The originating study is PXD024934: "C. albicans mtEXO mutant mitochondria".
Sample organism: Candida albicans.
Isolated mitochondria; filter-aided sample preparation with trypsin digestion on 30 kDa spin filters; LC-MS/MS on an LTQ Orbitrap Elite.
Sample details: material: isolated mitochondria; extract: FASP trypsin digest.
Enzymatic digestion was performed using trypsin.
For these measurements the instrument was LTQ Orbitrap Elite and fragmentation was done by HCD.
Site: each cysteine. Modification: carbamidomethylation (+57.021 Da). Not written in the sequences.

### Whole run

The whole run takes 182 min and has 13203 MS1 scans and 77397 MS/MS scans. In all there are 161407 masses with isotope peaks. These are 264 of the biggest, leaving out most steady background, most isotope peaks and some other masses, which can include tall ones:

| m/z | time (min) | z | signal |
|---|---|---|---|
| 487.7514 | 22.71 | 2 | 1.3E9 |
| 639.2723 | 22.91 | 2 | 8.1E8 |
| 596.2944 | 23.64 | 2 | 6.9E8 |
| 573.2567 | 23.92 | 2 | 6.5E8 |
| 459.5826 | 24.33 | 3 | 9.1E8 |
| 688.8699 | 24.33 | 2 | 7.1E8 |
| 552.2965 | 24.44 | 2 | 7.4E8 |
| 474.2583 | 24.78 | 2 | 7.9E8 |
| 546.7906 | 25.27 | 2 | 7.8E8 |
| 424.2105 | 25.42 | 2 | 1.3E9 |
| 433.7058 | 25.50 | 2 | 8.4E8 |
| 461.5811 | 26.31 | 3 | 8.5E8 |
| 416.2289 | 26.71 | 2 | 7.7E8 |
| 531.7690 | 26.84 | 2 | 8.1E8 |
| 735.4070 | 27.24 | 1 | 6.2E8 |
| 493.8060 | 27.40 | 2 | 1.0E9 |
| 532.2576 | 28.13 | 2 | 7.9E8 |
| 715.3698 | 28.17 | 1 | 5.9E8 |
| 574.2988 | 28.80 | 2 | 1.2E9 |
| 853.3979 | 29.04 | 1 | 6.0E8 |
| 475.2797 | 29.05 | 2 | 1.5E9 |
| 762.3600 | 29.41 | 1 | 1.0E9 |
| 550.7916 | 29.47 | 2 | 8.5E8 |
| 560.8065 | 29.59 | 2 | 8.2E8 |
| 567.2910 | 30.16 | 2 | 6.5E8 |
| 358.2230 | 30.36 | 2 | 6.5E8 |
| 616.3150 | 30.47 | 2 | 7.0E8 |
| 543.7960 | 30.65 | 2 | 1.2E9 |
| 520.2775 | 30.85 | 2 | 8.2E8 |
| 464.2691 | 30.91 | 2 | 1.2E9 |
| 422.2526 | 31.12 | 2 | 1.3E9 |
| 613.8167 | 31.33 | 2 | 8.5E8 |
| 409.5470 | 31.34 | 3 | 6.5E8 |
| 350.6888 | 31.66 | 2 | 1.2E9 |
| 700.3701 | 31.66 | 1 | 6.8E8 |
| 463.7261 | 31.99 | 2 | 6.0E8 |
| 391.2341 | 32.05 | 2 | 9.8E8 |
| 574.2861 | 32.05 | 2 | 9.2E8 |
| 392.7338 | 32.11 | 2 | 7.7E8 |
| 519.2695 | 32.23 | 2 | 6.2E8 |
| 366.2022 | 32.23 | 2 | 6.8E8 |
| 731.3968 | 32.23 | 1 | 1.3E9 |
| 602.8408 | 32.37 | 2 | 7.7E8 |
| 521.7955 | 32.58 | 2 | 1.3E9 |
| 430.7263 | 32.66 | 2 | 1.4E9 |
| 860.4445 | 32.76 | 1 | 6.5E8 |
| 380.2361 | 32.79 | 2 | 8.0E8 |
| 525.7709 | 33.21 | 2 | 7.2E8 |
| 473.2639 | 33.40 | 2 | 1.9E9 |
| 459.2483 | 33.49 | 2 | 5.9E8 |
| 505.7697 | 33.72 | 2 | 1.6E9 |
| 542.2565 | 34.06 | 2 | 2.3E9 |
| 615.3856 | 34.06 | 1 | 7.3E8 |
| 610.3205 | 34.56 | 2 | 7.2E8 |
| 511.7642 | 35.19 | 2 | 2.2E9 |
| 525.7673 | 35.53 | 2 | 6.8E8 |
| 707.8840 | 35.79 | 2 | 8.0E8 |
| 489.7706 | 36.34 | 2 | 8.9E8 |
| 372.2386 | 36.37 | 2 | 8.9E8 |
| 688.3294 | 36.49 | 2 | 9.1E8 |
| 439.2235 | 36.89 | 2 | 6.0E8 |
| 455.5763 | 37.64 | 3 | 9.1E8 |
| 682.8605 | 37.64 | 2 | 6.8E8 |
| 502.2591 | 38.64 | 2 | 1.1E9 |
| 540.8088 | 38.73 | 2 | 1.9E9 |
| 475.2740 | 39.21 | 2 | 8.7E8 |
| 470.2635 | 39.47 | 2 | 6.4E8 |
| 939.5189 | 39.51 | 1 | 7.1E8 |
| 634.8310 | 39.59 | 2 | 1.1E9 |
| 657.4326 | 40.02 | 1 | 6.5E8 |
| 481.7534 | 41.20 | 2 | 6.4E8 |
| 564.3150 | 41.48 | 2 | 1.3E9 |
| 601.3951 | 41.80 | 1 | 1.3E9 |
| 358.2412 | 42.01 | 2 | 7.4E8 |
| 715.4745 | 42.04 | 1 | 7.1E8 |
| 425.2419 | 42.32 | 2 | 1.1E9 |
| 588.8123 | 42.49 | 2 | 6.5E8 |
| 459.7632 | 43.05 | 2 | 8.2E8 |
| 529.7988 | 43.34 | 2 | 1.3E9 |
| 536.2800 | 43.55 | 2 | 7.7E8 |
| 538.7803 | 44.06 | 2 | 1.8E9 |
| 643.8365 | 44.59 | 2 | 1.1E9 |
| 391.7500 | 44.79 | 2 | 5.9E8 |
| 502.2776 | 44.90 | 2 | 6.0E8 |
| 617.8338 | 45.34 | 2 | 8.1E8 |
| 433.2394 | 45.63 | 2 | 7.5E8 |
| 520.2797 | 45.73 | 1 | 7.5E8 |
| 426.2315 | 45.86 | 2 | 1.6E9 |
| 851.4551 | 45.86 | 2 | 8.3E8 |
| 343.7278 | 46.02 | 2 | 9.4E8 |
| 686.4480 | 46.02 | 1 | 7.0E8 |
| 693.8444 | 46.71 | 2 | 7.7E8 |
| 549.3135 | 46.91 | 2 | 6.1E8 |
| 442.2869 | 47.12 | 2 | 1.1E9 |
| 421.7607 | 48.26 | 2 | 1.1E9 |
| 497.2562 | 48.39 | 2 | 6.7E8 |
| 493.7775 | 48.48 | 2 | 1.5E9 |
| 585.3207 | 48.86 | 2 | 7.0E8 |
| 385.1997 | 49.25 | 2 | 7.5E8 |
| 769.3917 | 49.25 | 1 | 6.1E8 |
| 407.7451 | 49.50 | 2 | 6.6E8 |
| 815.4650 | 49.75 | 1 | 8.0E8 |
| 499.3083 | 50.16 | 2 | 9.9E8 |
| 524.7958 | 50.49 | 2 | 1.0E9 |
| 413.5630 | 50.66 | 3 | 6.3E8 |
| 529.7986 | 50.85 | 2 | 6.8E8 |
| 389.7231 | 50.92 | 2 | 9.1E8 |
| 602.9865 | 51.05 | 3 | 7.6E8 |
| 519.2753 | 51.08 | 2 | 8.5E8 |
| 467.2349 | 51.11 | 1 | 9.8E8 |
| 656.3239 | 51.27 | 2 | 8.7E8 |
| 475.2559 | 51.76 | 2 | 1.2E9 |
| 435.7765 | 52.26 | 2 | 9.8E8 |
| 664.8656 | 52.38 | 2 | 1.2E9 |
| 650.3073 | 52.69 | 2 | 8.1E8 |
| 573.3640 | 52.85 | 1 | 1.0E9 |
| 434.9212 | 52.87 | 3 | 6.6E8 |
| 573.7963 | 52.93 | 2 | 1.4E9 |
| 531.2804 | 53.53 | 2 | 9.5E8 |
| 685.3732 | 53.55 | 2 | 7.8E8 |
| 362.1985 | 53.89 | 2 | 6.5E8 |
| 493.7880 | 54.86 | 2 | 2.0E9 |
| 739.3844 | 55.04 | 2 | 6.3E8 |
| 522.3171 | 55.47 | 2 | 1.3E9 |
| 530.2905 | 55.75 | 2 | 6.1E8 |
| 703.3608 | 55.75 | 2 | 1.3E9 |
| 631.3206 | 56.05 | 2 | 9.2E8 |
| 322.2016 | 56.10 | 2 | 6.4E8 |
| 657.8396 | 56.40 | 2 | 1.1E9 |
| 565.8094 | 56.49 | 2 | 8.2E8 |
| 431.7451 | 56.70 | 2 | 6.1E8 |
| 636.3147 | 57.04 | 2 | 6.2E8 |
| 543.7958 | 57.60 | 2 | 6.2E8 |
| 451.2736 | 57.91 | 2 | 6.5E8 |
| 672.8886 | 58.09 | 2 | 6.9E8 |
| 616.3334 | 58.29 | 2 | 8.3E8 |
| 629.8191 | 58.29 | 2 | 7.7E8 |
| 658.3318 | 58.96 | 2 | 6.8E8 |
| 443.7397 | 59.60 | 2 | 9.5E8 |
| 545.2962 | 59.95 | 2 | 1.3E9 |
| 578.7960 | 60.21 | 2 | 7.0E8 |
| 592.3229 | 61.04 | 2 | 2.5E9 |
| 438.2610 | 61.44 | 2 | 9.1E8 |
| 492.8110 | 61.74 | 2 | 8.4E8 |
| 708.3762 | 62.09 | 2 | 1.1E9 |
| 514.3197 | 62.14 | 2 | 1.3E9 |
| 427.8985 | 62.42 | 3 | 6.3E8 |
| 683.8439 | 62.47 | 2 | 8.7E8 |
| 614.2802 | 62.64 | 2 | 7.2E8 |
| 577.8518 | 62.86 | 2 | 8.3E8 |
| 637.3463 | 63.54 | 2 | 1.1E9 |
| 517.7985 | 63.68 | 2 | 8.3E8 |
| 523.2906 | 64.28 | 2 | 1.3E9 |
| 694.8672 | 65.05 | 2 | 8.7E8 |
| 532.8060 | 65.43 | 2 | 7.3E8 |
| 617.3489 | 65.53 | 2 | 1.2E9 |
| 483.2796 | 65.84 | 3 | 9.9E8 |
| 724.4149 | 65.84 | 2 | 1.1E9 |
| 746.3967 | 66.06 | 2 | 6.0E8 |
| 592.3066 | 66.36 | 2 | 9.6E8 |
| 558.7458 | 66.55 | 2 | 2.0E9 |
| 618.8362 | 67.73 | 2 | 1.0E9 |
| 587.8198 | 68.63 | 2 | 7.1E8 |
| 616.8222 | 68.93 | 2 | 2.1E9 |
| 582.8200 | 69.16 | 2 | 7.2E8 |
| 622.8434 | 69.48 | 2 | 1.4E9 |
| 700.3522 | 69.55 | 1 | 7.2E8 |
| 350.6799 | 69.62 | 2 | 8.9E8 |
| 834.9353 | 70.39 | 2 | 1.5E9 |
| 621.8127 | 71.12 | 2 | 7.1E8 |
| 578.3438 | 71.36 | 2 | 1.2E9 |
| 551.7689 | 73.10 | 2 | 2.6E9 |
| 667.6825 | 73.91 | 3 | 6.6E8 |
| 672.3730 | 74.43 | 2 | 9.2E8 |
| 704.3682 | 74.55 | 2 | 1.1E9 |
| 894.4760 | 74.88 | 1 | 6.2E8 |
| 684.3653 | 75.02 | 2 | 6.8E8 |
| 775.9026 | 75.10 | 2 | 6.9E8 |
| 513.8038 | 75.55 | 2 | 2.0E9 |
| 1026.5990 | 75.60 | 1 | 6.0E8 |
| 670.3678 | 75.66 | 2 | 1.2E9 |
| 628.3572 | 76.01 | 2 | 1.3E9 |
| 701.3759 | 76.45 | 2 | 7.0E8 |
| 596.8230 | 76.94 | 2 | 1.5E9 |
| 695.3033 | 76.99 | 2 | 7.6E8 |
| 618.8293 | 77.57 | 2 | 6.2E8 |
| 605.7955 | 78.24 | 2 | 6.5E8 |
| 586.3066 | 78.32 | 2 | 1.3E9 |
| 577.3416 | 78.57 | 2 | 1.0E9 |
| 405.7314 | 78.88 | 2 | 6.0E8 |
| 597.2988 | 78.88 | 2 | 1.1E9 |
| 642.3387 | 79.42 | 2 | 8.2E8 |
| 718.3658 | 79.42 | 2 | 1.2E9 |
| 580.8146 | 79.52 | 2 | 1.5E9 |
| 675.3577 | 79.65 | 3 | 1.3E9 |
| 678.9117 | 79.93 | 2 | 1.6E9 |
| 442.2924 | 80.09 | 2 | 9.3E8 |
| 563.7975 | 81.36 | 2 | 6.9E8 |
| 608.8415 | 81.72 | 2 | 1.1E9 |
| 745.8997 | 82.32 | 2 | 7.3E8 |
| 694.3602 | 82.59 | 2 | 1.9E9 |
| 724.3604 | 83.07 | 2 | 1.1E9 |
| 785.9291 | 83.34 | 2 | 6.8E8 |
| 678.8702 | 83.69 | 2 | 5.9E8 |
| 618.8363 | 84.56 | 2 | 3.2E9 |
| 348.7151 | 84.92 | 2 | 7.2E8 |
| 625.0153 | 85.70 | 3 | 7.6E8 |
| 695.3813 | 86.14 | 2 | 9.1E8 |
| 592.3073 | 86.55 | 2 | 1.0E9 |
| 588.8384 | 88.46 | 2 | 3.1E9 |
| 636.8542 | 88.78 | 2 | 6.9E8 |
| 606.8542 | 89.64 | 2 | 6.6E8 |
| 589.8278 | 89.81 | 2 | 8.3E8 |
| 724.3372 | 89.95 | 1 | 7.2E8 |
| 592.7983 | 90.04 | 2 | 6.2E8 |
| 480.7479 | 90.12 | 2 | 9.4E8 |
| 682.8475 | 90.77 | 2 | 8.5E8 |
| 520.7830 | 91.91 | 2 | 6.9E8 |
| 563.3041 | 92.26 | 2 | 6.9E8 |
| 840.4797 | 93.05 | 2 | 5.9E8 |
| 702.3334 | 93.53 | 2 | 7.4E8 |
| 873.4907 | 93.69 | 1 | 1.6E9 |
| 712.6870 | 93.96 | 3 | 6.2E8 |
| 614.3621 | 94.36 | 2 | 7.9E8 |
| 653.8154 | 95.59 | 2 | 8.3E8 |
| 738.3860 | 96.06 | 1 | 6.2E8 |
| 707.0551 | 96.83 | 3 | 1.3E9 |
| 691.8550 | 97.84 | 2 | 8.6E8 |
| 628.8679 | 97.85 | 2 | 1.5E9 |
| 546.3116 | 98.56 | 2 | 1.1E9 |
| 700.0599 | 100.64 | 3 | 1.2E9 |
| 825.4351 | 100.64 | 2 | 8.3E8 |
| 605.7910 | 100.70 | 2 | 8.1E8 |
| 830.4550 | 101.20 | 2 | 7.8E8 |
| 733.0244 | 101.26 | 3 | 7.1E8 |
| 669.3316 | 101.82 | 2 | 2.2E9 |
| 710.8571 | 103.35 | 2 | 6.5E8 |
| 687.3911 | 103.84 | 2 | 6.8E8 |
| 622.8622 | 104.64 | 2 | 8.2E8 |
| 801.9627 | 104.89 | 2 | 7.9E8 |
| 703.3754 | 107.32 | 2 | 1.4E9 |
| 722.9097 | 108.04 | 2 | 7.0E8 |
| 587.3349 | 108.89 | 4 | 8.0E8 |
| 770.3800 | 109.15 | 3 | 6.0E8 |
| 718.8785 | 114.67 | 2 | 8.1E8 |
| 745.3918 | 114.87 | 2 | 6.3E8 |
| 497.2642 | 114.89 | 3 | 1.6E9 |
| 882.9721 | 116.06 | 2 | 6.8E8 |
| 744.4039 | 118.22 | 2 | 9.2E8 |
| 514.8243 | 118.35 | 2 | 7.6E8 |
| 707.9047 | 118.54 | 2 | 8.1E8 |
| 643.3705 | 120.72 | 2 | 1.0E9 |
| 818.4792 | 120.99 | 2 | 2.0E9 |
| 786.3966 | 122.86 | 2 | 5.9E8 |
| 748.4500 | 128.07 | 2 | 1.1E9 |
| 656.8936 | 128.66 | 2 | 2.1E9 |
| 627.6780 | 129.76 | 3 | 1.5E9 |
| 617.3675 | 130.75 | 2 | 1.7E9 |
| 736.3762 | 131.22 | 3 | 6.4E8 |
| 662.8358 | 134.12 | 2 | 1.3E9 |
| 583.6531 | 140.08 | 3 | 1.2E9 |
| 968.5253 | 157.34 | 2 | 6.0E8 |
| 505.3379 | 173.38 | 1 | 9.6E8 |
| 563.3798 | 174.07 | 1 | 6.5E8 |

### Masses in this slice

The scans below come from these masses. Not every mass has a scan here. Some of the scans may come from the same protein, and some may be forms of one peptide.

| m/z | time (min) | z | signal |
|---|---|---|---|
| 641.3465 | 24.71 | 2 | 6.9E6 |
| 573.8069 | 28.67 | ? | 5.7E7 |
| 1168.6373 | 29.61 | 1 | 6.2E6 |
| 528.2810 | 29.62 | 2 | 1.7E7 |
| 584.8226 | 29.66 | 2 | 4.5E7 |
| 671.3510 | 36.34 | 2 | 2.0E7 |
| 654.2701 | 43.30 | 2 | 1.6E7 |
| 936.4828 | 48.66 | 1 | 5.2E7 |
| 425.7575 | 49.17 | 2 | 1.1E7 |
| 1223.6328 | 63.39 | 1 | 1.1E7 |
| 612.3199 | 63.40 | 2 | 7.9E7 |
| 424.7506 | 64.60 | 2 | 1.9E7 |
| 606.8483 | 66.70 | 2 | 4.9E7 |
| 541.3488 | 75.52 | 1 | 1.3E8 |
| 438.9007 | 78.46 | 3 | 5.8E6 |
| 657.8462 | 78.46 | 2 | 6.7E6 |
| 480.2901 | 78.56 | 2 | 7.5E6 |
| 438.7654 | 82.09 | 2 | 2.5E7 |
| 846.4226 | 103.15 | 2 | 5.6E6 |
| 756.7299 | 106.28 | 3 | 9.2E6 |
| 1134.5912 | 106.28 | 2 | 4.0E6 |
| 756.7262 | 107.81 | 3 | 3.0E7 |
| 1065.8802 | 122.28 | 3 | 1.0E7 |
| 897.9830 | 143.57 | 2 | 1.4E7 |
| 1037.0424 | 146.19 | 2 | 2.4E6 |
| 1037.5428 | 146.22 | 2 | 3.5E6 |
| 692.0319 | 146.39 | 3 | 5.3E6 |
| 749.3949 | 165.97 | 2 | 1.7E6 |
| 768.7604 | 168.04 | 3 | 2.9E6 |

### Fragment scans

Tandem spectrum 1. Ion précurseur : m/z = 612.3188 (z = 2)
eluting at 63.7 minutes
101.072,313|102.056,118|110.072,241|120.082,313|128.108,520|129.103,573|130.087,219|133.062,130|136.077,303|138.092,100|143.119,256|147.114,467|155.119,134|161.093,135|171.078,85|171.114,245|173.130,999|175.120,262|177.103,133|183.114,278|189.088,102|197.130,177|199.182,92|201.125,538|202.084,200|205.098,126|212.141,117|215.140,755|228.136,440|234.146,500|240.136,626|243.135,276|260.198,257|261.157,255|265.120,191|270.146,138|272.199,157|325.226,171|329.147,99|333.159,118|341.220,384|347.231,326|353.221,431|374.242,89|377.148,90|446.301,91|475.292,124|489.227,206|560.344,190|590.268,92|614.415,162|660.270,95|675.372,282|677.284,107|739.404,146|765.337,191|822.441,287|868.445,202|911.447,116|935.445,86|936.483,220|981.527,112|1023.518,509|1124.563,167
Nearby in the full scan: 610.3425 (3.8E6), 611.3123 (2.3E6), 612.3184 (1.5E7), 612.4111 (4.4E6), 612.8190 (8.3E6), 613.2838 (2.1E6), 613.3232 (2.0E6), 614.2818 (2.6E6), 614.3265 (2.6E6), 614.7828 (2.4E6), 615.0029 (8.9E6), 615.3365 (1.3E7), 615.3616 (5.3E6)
Sequence: VTSNFDNVLSK
Assignment confidence: 0.99
Matched peaks: {"a2": 173.130, "y1-H2O": 129.103, "b2": 201.125, "y9": 1023.518, "y2": 234.146, "y1": 147.114, "y3": 347.231, "imm. F": 120.082, "y7": 822.441, "y6": 675.372, "b2-H2O": 183.114, "y8": 936.483, "y1-NH3": 130.087, "y5": 560.344, "y10": 1124.563, "b3-H2O": 270.146, "internal-DNV": 329.147, "y4": 446.301, "internal-NFD": 377.148}

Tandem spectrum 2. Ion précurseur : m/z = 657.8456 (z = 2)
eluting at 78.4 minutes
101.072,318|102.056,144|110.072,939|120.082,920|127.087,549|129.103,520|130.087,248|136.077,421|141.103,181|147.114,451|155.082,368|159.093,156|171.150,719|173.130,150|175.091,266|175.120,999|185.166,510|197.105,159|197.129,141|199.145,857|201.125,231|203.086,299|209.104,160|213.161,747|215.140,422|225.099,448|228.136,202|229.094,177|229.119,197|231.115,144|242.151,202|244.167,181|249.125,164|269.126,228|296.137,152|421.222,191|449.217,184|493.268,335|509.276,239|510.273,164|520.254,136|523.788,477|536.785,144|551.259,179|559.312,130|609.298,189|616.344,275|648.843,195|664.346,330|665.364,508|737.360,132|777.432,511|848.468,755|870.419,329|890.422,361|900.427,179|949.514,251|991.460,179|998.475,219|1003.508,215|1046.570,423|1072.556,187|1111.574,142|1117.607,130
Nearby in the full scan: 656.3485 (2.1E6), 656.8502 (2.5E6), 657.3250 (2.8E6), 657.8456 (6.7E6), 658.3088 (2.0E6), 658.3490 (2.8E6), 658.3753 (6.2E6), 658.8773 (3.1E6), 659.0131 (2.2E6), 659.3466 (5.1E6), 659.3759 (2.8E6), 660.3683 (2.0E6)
Sequence: ELSHALLNFDR
Assignment confidence: 0.99
Matched peaks: {"y1": 175.120, "imm. H": 110.072, "imm. F": 120.082, "y7": 848.468, "y6": 777.432, "a2": 215.140, "y8++": 493.268, "y5": 664.346, "parent-H2O++": 648.843, "y9": 1072.556, "b4-H2O": 449.217, "y4": 551.259, "internal-SHA": 296.137, "a1": 102.056, "y9++": 536.785, "b5-H2O": 520.254}
Probable co-eluting peptide: VVAPGNLGVGFSAK (2+), giving y1 147.114, b2 199.145, y5 509.276, y7 665.364, y10 949.514, y11 1046.570, y12 1117.607

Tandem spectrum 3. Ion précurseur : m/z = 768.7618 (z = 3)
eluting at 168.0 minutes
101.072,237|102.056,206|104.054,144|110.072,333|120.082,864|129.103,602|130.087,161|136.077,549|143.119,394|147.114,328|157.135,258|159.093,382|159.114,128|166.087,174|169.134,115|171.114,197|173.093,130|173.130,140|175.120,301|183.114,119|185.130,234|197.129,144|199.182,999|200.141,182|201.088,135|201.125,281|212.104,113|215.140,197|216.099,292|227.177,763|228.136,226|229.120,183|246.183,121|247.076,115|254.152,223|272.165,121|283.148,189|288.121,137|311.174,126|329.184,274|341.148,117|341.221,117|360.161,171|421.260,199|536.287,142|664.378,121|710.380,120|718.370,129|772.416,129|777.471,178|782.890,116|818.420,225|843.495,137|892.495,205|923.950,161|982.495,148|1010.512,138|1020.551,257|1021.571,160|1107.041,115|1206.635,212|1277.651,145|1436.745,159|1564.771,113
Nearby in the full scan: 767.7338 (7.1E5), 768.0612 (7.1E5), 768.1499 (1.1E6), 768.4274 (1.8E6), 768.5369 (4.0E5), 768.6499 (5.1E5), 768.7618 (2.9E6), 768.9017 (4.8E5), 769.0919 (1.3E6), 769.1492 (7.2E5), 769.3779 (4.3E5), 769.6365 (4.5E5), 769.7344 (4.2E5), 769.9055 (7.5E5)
Sequence: LLITNLAEGTAWQDIKDFVR as its M+1 isotope
Assignment confidence: 0.90
Matched peaks: {"a2": 199.182, "imm. F": 120.082, "b2": 227.177, "imm. W": 159.093, "y1": 175.120, "internal-ITN": 329.184, "y8": 1020.551, "imm. Q": 101.072, "y14++": 818.420, "y9": 1206.635, "imm. E": 102.056, "y7": 892.495, "y3": 421.260, "y6": 777.471, "y17++": 982.495, "y10": 1277.651, "y4": 536.287, "internal-EGT": 288.121, "y12++": 718.370, "internal-ITN-H2O": 311.174, "y5": 664.378, "y13++": 782.890, "y13": 1564.771}

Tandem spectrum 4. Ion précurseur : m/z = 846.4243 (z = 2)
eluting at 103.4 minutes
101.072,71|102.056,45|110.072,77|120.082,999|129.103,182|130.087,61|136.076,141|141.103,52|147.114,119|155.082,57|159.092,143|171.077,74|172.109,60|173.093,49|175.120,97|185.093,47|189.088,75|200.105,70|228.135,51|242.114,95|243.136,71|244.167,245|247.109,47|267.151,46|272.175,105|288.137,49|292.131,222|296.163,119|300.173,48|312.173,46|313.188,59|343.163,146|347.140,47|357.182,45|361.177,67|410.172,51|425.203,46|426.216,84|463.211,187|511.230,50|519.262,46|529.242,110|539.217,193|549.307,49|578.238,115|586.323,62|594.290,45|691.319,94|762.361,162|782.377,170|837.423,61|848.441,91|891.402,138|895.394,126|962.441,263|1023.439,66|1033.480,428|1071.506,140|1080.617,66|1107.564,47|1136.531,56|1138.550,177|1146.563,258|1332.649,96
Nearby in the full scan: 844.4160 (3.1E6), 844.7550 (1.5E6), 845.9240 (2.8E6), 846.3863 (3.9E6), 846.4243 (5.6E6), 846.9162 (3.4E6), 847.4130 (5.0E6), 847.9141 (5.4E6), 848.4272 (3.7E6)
Sequence: QALELLNDAEFNGEK as its M+1 isotope
Assignment confidence: 0.85
Matched peaks: {"imm. F": 120.082, "y1-H2O": 129.103, "internal-LND": 343.163, "y8-H2O": 891.402, "y1": 147.114, "b3-NH3": 296.163, "a1": 101.072, "b2": 200.105, "y9": 1023.439, "y1-NH3": 130.087, "a2": 172.109, "b3": 313.188, "y10": 1136.531, "b4-NH3": 425.203, "y5": 594.290, "imm. E": 102.056}

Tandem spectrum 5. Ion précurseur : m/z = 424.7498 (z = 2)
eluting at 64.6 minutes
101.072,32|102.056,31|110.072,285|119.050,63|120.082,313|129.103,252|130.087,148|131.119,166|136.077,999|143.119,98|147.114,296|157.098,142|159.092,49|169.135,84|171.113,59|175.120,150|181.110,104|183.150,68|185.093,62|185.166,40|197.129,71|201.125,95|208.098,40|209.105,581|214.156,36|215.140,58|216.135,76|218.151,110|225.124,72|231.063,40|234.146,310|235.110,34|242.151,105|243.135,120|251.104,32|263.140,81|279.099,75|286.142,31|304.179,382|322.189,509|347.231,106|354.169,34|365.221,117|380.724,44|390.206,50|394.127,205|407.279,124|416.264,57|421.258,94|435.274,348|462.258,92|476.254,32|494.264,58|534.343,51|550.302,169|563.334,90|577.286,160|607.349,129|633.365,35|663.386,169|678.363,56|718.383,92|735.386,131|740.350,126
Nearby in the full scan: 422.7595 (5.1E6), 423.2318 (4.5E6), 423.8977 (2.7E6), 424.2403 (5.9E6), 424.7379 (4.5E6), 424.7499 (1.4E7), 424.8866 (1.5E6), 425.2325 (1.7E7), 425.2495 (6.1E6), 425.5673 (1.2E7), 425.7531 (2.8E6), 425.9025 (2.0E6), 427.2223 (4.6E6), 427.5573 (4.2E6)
Sequence: IQPYISK
Assignment confidence: 0.40
Other candidates: LQIEFAK (0.20)
The fragments do not clearly separate these candidates.
Matched peaks under the best match: {"imm. Y": 136.077, "y5++": 304.179, "y2": 234.146, "y1": 147.114, "y1-H2O": 129.103, "y1-NH3": 130.087, "y5": 607.349, "y3": 347.231, "b2": 242.151, "y6-NH3": 718.383, "y2-H2O": 216.135, "b2-NH3": 225.124, "a2": 214.156, "imm. Q": 101.072}
Probable co-eluting peptide: HALIVYDDLSK (3+), giving b2 209.105, b3 322.189, b4 435.274, y4 462.258, b5 534.343, y5 577.286, y6 740.350

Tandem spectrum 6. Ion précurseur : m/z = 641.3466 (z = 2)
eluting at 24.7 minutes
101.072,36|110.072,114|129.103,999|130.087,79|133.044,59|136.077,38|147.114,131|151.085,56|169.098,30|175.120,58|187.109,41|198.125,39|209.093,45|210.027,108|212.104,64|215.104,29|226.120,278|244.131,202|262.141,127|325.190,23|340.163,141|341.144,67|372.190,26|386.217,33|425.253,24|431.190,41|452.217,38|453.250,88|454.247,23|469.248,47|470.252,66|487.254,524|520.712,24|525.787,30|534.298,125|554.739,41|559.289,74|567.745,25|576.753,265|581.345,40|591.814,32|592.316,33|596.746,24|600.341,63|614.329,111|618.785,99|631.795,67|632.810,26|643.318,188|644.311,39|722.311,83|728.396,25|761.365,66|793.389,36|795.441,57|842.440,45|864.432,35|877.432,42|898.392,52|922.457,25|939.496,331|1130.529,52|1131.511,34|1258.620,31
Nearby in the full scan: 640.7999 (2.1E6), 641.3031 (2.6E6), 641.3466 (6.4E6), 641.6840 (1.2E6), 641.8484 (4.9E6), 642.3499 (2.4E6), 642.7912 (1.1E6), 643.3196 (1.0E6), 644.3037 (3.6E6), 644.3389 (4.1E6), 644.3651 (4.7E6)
Sequence: VDKPNQLPQDK
Assignment confidence: 0.99
Matched peaks: {"y1-H2O": 129.103, "y4": 487.254, "y8": 939.496, "y2-H2O": 244.131, "internal-PNQ": 340.163, "y1": 147.114, "y2": 262.141, "y9++": 534.298, "internal-PNQL": 453.250, "y1-NH3": 130.087, "b10-H2O++": 559.289, "y8++": 470.252, "y5": 600.341, "b7": 795.441, "y4-H2O": 469.248, "y7": 842.440, "a2": 187.109, "imm. Q": 101.072, "y10++ iso1": 592.316, "y10++": 591.814, "y9-NH3++": 525.787, "b2": 215.104, "y3-H2O": 372.190, "y6": 728.396, "b3-H2O": 325.190}

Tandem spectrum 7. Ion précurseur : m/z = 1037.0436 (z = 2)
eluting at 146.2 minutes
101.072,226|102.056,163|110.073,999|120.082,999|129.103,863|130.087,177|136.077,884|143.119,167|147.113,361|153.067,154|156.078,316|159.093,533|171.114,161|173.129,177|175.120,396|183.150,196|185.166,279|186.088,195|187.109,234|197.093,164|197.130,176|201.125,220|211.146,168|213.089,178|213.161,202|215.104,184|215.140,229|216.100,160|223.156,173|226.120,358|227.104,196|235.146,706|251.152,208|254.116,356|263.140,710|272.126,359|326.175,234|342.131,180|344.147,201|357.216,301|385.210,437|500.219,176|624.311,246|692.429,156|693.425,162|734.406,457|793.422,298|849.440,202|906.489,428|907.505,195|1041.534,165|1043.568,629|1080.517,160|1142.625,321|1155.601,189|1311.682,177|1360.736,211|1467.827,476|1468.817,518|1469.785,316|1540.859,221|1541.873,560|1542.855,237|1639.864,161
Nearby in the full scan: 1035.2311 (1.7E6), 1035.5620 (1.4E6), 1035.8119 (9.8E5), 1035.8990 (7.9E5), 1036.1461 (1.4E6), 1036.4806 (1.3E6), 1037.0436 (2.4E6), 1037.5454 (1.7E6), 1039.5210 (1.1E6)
Sequence: YVIDDPEVVHLTQEFLR
Assignment confidence: 0.95
Matched peaks: {"imm. F": 120.082, "imm. H": 110.073, "imm. Y": 136.077, "b2": 263.140, "a2": 235.146, "y8": 1043.568, "y12++": 734.406, "y1": 175.120, "y9": 1142.625, "y6": 793.422, "internal-PEV": 326.175, "imm. Q": 101.072, "y14++": 849.440, "internal-IDD": 344.147, "internal-DPE": 342.131, "imm. E": 102.056}

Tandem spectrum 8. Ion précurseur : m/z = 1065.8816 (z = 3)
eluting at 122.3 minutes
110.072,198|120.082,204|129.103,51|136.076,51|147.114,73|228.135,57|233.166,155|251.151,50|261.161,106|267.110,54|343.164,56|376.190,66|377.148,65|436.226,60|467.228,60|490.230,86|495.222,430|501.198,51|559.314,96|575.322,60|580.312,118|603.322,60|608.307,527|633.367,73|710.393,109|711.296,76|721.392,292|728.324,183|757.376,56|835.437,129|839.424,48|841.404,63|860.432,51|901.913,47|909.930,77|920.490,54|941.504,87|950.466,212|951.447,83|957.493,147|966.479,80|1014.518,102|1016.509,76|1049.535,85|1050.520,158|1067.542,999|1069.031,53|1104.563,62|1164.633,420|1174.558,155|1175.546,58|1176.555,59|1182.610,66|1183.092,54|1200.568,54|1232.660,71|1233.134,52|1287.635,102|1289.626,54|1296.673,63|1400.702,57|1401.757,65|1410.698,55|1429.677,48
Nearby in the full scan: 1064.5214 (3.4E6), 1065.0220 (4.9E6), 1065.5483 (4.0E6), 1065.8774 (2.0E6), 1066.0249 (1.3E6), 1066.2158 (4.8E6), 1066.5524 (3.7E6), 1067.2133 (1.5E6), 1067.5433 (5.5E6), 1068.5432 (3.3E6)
Sequence: IFDNLEVNIGNHGHEELVPFTSVAQTSVK as its M+1 isotope
Assignment confidence: 0.90
Matched peaks: {"y11": 1164.633, "imm. F": 120.082, "imm. H": 110.072, "a2": 233.166, "b2": 261.161, "y24-H2O++": 1287.635, "b4": 490.230, "b17++": 966.479, "b16++": 909.930, "y1": 147.114, "y6": 633.367, "y22++": 1182.610, "b3": 376.190, "internal-FDN": 377.148, "y24++": 1296.673, "b5": 603.322, "a5": 575.322, "internal-DNL": 343.164, "y9": 920.490, "y20++": 1069.031, "y1-H2O": 129.103}

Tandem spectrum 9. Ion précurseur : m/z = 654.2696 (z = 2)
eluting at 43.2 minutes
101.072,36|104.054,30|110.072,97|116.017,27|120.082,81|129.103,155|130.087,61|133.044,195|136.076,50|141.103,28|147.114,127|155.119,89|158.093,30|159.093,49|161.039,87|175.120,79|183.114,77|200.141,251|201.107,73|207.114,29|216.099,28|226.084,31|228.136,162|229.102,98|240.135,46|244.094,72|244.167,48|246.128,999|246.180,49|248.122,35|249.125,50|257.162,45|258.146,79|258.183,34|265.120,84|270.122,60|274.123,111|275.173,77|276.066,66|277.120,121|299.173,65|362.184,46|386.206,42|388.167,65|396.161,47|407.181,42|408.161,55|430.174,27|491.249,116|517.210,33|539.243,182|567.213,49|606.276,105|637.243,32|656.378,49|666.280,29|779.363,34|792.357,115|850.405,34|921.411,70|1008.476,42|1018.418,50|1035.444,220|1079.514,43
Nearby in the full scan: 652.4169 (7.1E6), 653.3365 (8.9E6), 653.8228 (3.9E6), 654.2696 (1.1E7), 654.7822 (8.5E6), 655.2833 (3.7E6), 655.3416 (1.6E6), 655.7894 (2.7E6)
Sequence: no confident match
Several fragments fit a peptide of similar m/z: NLASAALVCHHN (2+), giving b2 228.136, y2 270.122, b3 299.173, b4 386.206, y3 407.181, y4 567.213, y5 666.280, y6 779.363, y7 850.405

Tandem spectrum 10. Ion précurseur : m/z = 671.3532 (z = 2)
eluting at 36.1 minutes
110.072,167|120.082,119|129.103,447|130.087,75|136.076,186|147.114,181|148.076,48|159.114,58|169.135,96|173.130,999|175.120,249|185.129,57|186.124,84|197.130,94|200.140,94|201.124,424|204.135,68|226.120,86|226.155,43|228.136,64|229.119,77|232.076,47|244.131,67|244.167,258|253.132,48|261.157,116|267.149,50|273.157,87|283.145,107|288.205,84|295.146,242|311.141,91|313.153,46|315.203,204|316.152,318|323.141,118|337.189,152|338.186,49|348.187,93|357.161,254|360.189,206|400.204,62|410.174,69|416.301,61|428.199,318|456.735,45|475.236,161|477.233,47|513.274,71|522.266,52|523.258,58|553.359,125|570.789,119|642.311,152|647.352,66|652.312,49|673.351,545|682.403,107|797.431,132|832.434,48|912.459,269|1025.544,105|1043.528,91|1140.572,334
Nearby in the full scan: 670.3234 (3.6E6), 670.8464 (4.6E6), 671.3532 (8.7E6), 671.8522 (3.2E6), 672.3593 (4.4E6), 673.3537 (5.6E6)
Sequence: SIDIDDEHKLR as its M+1 isotope
Assignment confidence: 0.90
Matched peaks: {"a2": 173.130, "b2": 201.124, "y9": 1140.572, "b3": 316.152, "y7": 912.459, "y1": 175.120, "imm. H": 110.072, "y6": 797.431, "y4": 553.359, "y9++": 570.789, "y5": 682.403, "y8": 1025.544, "y2": 288.205, "y8++": 513.274, "y3": 416.301, "y7++": 456.735}

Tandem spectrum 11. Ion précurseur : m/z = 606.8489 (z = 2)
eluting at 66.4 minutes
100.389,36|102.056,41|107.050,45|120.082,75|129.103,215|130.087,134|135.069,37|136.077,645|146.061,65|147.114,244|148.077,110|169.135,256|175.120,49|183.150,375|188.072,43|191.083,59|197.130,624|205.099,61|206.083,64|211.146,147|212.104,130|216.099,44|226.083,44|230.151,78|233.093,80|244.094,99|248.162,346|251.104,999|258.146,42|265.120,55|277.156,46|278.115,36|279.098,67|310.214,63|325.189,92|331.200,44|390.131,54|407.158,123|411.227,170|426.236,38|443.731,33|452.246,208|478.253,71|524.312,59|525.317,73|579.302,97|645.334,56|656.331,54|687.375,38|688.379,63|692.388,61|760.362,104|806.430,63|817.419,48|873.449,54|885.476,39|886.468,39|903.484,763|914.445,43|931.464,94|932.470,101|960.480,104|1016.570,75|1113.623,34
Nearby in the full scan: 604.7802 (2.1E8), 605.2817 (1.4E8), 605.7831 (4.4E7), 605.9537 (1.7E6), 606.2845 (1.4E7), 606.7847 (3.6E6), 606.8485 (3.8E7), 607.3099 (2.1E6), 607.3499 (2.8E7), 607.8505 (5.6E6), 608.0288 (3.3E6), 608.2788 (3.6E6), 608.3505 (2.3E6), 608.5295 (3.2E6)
Sequence: VPIPNITTETK
Assignment confidence: 0.99
Matched peaks: {"y8": 903.484, "b2": 197.130, "y2": 248.162, "a2": 169.135, "y1": 147.114, "y1-H2O": 129.103, "y8++": 452.246, "y1-NH3": 130.087, "y5": 579.302, "internal-IPN": 325.189, "y2-H2O": 230.151, "y9": 1016.570, "y4": 478.253, "y7": 806.430, "b3": 310.214, "y6": 692.388, "internal-PNITTE": 656.331, "imm. E": 102.056, "y8-H2O": 885.476, "internal-PNIT": 426.236, "y10": 1113.623, "y8-NH3++": 443.731}

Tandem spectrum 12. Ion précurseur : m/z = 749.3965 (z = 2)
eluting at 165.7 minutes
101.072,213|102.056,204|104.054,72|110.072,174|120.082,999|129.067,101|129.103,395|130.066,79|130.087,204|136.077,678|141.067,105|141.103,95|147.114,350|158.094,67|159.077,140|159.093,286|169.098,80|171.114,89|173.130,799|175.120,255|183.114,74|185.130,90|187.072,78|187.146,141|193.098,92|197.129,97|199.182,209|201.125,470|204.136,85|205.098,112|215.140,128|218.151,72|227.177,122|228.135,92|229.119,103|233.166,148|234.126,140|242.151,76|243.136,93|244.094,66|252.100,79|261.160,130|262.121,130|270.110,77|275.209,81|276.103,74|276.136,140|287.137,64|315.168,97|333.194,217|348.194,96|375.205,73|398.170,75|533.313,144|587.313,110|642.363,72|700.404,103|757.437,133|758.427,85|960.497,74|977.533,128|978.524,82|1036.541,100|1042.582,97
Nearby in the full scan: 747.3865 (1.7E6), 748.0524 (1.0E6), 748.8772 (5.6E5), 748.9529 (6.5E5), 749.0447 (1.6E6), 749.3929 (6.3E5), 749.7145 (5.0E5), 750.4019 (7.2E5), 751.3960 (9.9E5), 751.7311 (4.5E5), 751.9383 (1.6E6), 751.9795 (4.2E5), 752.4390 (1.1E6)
Sequence: SLNFEQFVSLWK
Assignment confidence: 0.99
Matched peaks: {"imm. F": 120.082, "a2": 173.130, "b2": 201.125, "y1-H2O": 129.103, "y1": 147.114, "imm. W": 159.093, "y2": 333.194, "imm. Q": 101.072, "imm. E": 102.056, "y1-NH3": 130.087, "y4": 533.313, "b3": 315.168, "b2-H2O": 183.114, "internal-LNF": 375.205}

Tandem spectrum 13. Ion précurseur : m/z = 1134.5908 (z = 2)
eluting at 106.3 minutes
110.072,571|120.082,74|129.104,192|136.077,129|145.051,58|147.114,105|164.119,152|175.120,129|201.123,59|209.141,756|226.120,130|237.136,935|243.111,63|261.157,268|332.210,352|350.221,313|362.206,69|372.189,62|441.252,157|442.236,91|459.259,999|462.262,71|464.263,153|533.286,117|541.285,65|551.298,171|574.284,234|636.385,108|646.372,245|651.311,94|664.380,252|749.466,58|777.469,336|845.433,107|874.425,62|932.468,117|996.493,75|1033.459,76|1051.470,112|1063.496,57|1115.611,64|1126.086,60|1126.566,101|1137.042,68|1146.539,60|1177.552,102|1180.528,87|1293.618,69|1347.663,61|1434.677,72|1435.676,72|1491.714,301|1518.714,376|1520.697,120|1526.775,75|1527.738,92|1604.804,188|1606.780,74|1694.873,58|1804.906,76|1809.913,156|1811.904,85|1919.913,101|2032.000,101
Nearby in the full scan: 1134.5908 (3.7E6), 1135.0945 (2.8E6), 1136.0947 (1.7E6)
Sequence: HVINSIIGSGLNMSGTIDPTNK
Assignment confidence: 0.99
Matched peaks: {"y4": 459.259, "b2": 237.136, "a2": 209.141, "imm. H": 110.072, "b3-H2O": 332.210, "b7": 777.469, "b3": 350.221, "y15": 1491.714, "y2": 261.157, "b6": 664.380, "b6-H2O": 646.372, "y5": 574.284, "y1-H2O": 129.104, "y16": 1604.804, "b5": 551.298, "y4-H2O": 441.252, "b18": 1809.913, "b4": 464.263, "b5-H2O": 533.286, "y9": 932.468, "a6": 636.385, "y8": 845.433, "y1": 147.114, "y11": 1177.552, "y4-NH3": 442.236, "y18": 1804.906, "y14 iso1": 1435.676, "y14": 1434.677, "y3": 362.206, "internal-SGLN": 372.189, "y13": 1347.663, "parent-NH3++": 1126.086, "internal-SI": 201.123, "b17": 1694.873, "a7": 749.466, "y10": 1063.496}

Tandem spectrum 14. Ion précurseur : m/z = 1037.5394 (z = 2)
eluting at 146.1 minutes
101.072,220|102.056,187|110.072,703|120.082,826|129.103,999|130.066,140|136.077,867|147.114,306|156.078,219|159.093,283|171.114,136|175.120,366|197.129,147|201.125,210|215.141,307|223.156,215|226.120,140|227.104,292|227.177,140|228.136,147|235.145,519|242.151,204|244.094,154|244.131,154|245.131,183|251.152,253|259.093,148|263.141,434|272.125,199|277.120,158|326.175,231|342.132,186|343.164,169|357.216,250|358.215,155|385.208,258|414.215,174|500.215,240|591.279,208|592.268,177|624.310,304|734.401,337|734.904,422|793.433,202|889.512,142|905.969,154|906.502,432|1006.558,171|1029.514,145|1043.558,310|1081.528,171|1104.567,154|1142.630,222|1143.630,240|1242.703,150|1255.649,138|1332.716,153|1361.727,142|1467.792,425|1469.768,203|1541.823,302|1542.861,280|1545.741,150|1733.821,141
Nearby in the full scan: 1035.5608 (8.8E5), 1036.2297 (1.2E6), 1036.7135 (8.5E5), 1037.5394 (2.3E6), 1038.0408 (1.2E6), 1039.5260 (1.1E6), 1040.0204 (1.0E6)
Sequence: YVIDDPEVVHLTQEFLR as its M+1 isotope
Assignment confidence: 0.90
Matched peaks: {"imm. Y": 136.077, "imm. F": 120.082, "imm. H": 110.072, "a2": 235.145, "b2": 263.141, "y7": 906.502, "y12": 1467.792, "y12++ iso1": 734.904, "y1": 175.120, "y12++": 734.401, "y8": 1043.558, "y9 iso1": 1143.630, "y9": 1142.630, "imm. Q": 101.072, "imm. E": 102.056, "internal-DPE": 342.132, "b2-H2O": 245.131, "b3-H2O": 358.215, "y15++": 905.969}

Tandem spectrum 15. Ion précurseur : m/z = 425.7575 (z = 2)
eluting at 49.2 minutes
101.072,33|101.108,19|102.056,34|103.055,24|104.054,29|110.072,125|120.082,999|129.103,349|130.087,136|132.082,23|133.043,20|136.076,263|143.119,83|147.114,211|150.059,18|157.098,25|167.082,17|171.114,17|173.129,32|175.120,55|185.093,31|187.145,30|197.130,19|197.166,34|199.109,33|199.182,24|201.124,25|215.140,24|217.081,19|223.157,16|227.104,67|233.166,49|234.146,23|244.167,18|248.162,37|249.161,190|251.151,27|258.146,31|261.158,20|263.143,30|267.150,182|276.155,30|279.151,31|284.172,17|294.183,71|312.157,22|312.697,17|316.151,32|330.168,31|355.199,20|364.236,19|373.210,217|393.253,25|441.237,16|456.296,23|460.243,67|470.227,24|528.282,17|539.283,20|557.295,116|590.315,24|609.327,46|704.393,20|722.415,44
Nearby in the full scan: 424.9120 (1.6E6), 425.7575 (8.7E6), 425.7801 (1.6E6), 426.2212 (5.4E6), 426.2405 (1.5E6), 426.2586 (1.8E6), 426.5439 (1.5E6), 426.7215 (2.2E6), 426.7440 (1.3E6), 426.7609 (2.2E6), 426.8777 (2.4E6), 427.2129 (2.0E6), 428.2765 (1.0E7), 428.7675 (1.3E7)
Sequence: KLTDVFK
Assignment confidence: 0.95
Matched peaks: {"imm. F": 120.082, "y1-H2O": 129.103, "y1": 147.114, "y1-NH3": 130.087, "y2": 294.183, "y5": 609.327, "y6": 722.415, "internal-TDV": 316.151, "internal-LTD": 330.168, "y3": 393.253, "internal-LTD-H2O": 312.157, "b6": 704.393, "a1": 101.108, "b4-NH3": 441.237}

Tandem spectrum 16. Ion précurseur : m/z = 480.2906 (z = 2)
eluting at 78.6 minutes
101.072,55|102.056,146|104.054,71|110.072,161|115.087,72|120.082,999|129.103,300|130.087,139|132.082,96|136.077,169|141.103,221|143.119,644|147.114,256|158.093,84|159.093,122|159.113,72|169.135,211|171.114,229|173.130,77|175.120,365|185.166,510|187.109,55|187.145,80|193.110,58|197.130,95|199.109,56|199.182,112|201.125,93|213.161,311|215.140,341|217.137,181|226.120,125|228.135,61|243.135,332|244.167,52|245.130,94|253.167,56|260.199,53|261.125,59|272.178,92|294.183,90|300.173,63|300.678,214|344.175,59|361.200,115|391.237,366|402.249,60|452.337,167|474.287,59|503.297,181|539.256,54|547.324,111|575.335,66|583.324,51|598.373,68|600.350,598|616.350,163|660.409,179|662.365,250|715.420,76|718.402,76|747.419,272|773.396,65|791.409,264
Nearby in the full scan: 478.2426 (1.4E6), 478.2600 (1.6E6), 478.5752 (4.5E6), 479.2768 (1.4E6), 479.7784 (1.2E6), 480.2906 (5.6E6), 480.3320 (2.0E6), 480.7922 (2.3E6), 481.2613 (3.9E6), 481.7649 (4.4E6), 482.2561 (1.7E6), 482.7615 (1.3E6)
Sequence: VLFPTINR
Assignment confidence: 0.99
Matched peaks: {"imm. F": 120.082, "y5": 600.350, "a2": 185.166, "y1": 175.120, "b2": 213.161, "y6": 747.419, "y5++": 300.678, "y4": 503.297, "y1-NH3": 158.093, "y3": 402.249, "y5-NH3": 583.324}
Probable co-eluting peptide: GLESTLWR (2+), giving b2 171.114, y2 361.200, y3 474.287, y4 575.335, y5 662.365, y6 791.409

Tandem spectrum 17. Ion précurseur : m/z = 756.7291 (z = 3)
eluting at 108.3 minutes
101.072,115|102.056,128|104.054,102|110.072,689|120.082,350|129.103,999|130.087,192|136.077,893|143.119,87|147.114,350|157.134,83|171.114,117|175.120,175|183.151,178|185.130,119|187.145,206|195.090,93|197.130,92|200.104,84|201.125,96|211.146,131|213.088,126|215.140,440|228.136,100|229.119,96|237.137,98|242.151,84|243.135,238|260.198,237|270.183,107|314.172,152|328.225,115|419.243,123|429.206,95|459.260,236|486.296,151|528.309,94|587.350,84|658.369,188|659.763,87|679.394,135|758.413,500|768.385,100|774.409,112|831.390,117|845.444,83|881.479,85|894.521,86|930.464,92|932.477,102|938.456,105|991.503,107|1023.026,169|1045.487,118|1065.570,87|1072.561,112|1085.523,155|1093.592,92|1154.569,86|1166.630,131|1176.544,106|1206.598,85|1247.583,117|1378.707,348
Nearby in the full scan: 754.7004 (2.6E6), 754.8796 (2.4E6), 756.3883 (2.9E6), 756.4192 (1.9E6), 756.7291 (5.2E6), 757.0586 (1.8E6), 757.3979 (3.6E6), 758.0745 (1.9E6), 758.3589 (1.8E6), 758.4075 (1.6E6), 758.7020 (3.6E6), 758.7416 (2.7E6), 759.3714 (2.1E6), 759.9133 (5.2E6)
Sequence: YPNRPISYYLEFHTPELK as its M+1 isotope
Assignment confidence: 0.85
Matched peaks: {"y1-H2O": 129.103, "imm. Y": 136.077, "imm. H": 110.072, "y1": 147.114, "imm. F": 120.082, "y2": 260.198, "y1-NH3": 130.087, "y4": 486.296, "imm. E": 102.056, "b8": 991.503, "b9": 1154.569}

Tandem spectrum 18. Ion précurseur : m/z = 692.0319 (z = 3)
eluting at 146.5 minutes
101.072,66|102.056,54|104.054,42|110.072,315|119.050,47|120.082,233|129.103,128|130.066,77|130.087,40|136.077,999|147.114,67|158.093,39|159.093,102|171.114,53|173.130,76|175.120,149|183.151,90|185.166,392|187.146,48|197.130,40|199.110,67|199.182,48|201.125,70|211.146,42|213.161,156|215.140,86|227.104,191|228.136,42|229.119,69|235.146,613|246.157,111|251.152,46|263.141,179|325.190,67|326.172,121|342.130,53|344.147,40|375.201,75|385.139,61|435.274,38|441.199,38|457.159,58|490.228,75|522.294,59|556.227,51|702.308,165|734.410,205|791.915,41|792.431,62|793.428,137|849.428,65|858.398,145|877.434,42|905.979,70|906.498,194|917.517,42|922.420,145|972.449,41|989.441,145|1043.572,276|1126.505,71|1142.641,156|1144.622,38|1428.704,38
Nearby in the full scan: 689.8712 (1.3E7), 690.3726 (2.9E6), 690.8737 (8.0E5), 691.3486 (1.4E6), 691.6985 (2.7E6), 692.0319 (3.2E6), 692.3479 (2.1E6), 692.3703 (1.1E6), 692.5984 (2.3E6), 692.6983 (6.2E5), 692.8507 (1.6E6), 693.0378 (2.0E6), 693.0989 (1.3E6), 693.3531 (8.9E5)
Sequence: YVIDDPEVVHLTQEFLR as its M+1 isotope
Assignment confidence: 0.99
Matched peaks: {"imm. Y": 136.077, "a2": 235.146, "internal-VI-CO": 185.166, "imm. H": 110.072, "y8": 1043.572, "imm. F": 120.082, "y12++": 734.410, "internal-PE": 227.104, "b2": 263.141, "y9": 1142.641, "internal-VI": 213.161, "y1": 175.120, "y6": 793.428, "internal-PEV": 326.172, "internal-LT": 215.140, "internal-ID-CO": 201.125, "y15++": 905.979, "internal-ID": 229.119, "internal-PE-CO": 199.110, "imm. Q": 101.072, "y14++": 849.428, "y8++": 522.294, "internal-DDPE": 457.159, "imm. E": 102.056, "internal-DPE": 342.130, "internal-LT-CO": 187.146, "internal-HL": 251.152, "y13++": 791.915, "internal-LT-H2O": 197.130, "internal-IDD": 344.147, "y1-NH3": 158.093, "y3": 435.274, "internal-IDDP": 441.199}

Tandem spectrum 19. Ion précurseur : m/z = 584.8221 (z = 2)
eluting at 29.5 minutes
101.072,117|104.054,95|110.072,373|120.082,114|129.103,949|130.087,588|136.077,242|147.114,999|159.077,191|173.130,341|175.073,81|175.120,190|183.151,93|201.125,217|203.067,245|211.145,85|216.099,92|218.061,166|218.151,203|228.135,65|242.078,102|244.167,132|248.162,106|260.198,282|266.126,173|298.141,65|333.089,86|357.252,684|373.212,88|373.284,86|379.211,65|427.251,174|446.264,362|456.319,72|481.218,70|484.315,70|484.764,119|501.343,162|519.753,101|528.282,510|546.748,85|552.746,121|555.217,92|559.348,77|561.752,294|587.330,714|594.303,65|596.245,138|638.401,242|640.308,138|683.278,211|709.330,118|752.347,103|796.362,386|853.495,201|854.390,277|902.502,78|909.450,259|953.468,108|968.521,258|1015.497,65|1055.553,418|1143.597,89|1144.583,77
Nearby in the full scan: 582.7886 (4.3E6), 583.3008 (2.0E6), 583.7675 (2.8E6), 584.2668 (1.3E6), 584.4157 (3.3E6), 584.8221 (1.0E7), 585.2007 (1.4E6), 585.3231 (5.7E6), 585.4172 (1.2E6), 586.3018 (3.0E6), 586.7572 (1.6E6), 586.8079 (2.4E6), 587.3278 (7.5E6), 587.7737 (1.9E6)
Sequence: ISDSQHQLLK
Assignment confidence: 0.99
Matched peaks: {"y1": 147.114, "y1-H2O": 129.103, "y1-NH3": 130.087, "y9++": 528.282, "y9": 1055.553, "b7": 796.362, "imm. H": 110.072, "a2": 173.130, "y2": 260.198, "b8": 909.450, "y8": 968.521, "internal-SD": 203.067, "y5": 638.401, "b2": 201.125, "y7": 853.495, "y7++": 427.251, "internal-QH": 266.126, "y4": 501.343, "y8++": 484.764, "imm. Q": 101.072, "internal-SQ": 216.099, "y3": 373.284, "internal-SD-CO": 175.073, "y4-NH3": 484.315, "internal-SQHQ": 481.218, "b3-H2O": 298.141, "internal-HQL": 379.211}

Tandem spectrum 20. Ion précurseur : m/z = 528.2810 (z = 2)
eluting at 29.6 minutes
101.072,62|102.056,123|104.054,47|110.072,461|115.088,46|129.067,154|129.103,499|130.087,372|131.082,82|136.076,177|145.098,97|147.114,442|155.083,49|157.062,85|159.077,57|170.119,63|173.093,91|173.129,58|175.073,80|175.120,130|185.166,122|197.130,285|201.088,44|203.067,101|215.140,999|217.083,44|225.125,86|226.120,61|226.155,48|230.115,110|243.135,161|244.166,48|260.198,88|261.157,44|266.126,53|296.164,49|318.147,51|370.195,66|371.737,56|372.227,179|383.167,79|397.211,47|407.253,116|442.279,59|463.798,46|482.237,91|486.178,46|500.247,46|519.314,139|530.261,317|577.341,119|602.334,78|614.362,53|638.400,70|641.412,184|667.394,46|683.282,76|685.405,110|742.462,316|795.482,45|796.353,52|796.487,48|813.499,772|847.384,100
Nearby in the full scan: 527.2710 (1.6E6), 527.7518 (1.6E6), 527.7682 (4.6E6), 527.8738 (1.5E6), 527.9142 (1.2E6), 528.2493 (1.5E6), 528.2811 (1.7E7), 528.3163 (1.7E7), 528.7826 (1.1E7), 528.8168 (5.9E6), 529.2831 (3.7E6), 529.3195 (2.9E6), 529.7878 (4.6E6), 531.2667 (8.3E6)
Against scan 19, this peptide measures about 113.08 Da lighter. The peaks in common include scan 19's y1, y2 and y5. Moved by the same mass: that scan's b7 to 683.282 (b6 here), b8 to 796.353 (b7 here).
Sequence: SDSQHQLLK
Assignment confidence: 0.98
Matched peaks: {"y1-H2O": 129.103, "imm. H": 110.072, "y1": 147.114, "y1-NH3": 130.087, "b2": 203.067, "y2": 260.198, "a2": 175.073, "b6": 683.282, "y5": 638.400, "imm. Q": 101.072, "b7": 796.353}

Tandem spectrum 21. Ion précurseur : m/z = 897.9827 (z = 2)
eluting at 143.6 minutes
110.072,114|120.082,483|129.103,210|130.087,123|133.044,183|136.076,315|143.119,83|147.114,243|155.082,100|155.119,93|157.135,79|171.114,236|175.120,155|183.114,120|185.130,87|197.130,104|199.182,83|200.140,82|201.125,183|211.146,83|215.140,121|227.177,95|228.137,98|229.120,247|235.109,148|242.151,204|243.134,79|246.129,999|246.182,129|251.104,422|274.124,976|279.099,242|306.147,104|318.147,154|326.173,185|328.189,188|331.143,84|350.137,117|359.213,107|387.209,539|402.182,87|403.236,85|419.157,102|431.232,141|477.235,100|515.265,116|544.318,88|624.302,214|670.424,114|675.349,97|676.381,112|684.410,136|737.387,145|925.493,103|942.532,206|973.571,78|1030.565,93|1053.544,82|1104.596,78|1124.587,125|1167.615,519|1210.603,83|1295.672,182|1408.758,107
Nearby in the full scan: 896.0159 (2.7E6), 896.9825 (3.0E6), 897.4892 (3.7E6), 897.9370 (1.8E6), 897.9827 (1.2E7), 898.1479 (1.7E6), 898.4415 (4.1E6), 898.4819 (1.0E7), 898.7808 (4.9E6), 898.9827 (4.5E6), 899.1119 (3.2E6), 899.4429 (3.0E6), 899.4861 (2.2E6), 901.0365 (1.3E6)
Sequence: CLILGAPGYILFENSK
Assignment confidence: 0.99
Matched peaks: {"a2": 246.129, "b2": 274.124, "b3": 387.209, "y10": 1167.615, "imm. F": 120.082, "imm. Y": 136.076, "y1": 147.114, "internal-LG": 171.114, "y5": 624.302, "y1-H2O": 129.103, "internal-LGA": 242.151, "a1": 133.044, "y12": 1295.672, "internal-PGY": 318.147, "y6": 737.387, "internal-PGYI": 431.232, "y1-NH3": 130.087, "y13": 1408.758, "a3": 359.213, "y4": 477.235, "internal-PG": 155.082, "internal-LI": 227.177, "internal-PGYIL": 544.318, "internal-LG-CO": 143.119, "internal-LI-CO": 199.182}

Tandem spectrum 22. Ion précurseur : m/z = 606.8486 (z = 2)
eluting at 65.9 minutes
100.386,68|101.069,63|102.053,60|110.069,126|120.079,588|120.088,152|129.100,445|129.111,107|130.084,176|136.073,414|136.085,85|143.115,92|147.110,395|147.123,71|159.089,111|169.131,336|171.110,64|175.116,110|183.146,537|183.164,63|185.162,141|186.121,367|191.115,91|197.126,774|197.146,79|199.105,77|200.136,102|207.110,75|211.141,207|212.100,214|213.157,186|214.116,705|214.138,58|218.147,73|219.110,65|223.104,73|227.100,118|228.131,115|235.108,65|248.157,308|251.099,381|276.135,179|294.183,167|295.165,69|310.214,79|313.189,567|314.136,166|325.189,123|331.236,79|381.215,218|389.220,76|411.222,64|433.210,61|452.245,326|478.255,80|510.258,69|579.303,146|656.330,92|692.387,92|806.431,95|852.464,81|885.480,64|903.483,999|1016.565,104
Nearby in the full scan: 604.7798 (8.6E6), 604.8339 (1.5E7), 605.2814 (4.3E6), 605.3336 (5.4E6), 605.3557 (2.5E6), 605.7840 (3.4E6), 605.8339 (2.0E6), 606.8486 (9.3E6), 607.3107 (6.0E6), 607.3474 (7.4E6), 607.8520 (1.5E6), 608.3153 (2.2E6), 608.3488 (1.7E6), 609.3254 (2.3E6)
Same precursor as scan 11. The peaks in common include scan 11's b3, y4, y5, y6, y7, y8, y8++ and y9.
Sequence: VPIPNITTETK
Assignment confidence: 0.99
Matched peaks: {"y8": 903.483, "y8++": 452.245, "y5": 579.303, "internal-IPN": 325.189, "y9": 1016.565, "y7": 806.431, "internal-PNITTE": 656.330, "y6": 692.387, "y4": 478.255, "b3": 310.214, "y8-H2O": 885.480}

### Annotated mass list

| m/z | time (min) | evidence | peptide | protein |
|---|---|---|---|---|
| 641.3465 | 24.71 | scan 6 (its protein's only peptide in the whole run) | VDKPNQLPQDK | ECM15 (rests on one peptide) |
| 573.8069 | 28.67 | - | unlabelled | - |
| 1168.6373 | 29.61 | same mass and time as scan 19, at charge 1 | ISDSQHQLLK | Ribosome-recycling factor, mitochondrial (Q5A6S7) |
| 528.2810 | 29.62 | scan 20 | SDSQHQLLK | Ribosome-recycling factor, mitochondrial (Q5A6S7) |
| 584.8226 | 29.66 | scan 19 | ISDSQHQLLK | Ribosome-recycling factor, mitochondrial (Q5A6S7) |
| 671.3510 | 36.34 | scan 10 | SIDIDDEHKLR as its M+1 isotope | RPS6A |
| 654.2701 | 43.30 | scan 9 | unlabelled | - |
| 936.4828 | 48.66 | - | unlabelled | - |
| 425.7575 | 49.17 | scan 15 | KLTDVFK | EF-hand domain-containing protein (Q5A2T4) |
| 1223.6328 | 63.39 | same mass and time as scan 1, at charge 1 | VTSNFDNVLSK | Ribosome-recycling factor, mitochondrial (Q5A6S7) |
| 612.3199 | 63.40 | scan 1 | VTSNFDNVLSK | Ribosome-recycling factor, mitochondrial (Q5A6S7) |
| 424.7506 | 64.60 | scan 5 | IQPYISK (only a guess) | - |
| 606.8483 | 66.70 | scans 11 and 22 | VPIPNITTETK | Ribosome-recycling factor, mitochondrial (Q5A6S7) |
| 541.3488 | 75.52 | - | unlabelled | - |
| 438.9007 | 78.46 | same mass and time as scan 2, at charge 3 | ELSHALLNFDR | EF-hand domain-containing protein (Q5A2T4) |
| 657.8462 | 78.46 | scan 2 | ELSHALLNFDR | EF-hand domain-containing protein (Q5A2T4) |
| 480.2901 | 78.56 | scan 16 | VLFPTINR | Uncharacterized protein (Q5ACZ4) |
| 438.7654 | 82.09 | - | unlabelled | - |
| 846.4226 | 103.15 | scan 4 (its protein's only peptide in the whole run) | QALELLNDAEFNGEK as its M+1 isotope | NPL3 (rests on one peptide) |
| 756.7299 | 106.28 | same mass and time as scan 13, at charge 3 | HVINSIIGSGLNMSGTIDPTNK | Ribosome-recycling factor, mitochondrial (Q5A6S7) |
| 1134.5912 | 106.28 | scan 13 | HVINSIIGSGLNMSGTIDPTNK | Ribosome-recycling factor, mitochondrial (Q5A6S7) |
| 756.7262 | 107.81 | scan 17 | YPNRPISYYLEFHTPELK as its M+1 isotope | MTS1 |
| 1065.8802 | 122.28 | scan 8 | IFDNLEVNIGNHGHEELVPFTSVAQTSVK as its M+1 isotope | Ribosome-recycling factor, mitochondrial (Q5A6S7) |
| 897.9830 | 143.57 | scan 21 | CLILGAPGYILFENSK | Uncharacterized protein (Q5ACZ4) |
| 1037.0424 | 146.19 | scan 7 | YVIDDPEVVHLTQEFLR | Uncharacterized protein (Q5ACZ4) |
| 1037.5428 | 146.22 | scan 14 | YVIDDPEVVHLTQEFLR as its M+1 isotope | Uncharacterized protein (Q5ACZ4) |
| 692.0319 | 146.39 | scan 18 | YVIDDPEVVHLTQEFLR as its M+1 isotope | Uncharacterized protein (Q5ACZ4) |
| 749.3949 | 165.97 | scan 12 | SLNFEQFVSLWK | EF-hand domain-containing protein (Q5A2T4) |
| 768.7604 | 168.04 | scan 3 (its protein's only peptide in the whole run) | LLITNLAEGTAWQDIKDFVR as its M+1 isotope | NPL3 (rests on one peptide) |

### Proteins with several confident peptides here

- Scans 1, 8, 11, 13, 19, 20 and 22: 6 peptides of Ribosome-recycling factor, mitochondrial (CAALFM_CR03950WA, Q5A6S7). These scans cover residues 76-86, 103-131, 147-168, 173-183 and 226-235 of its 261 residues.
- Scans 2, 12 and 15: 3 peptides of EF-hand domain-containing protein (CAALFM_C208020CA, Q5A2T4). These scans cover residues 222-232, 256-267 and 340-346 of its 371 residues.
- Scans 3 and 4: 2 peptides of mRNA-binding protein (NPL3, A0A1D8PFV4). These scans cover residues 57-71 and 90-109 of its 286 residues.
- Scans 7, 14, 16, 18 and 21: 3 peptides of Uncharacterized protein (CAALFM_C200540WA, Q5ACZ4). These scans cover residues 2-9 and 259-291 of its 610 residues.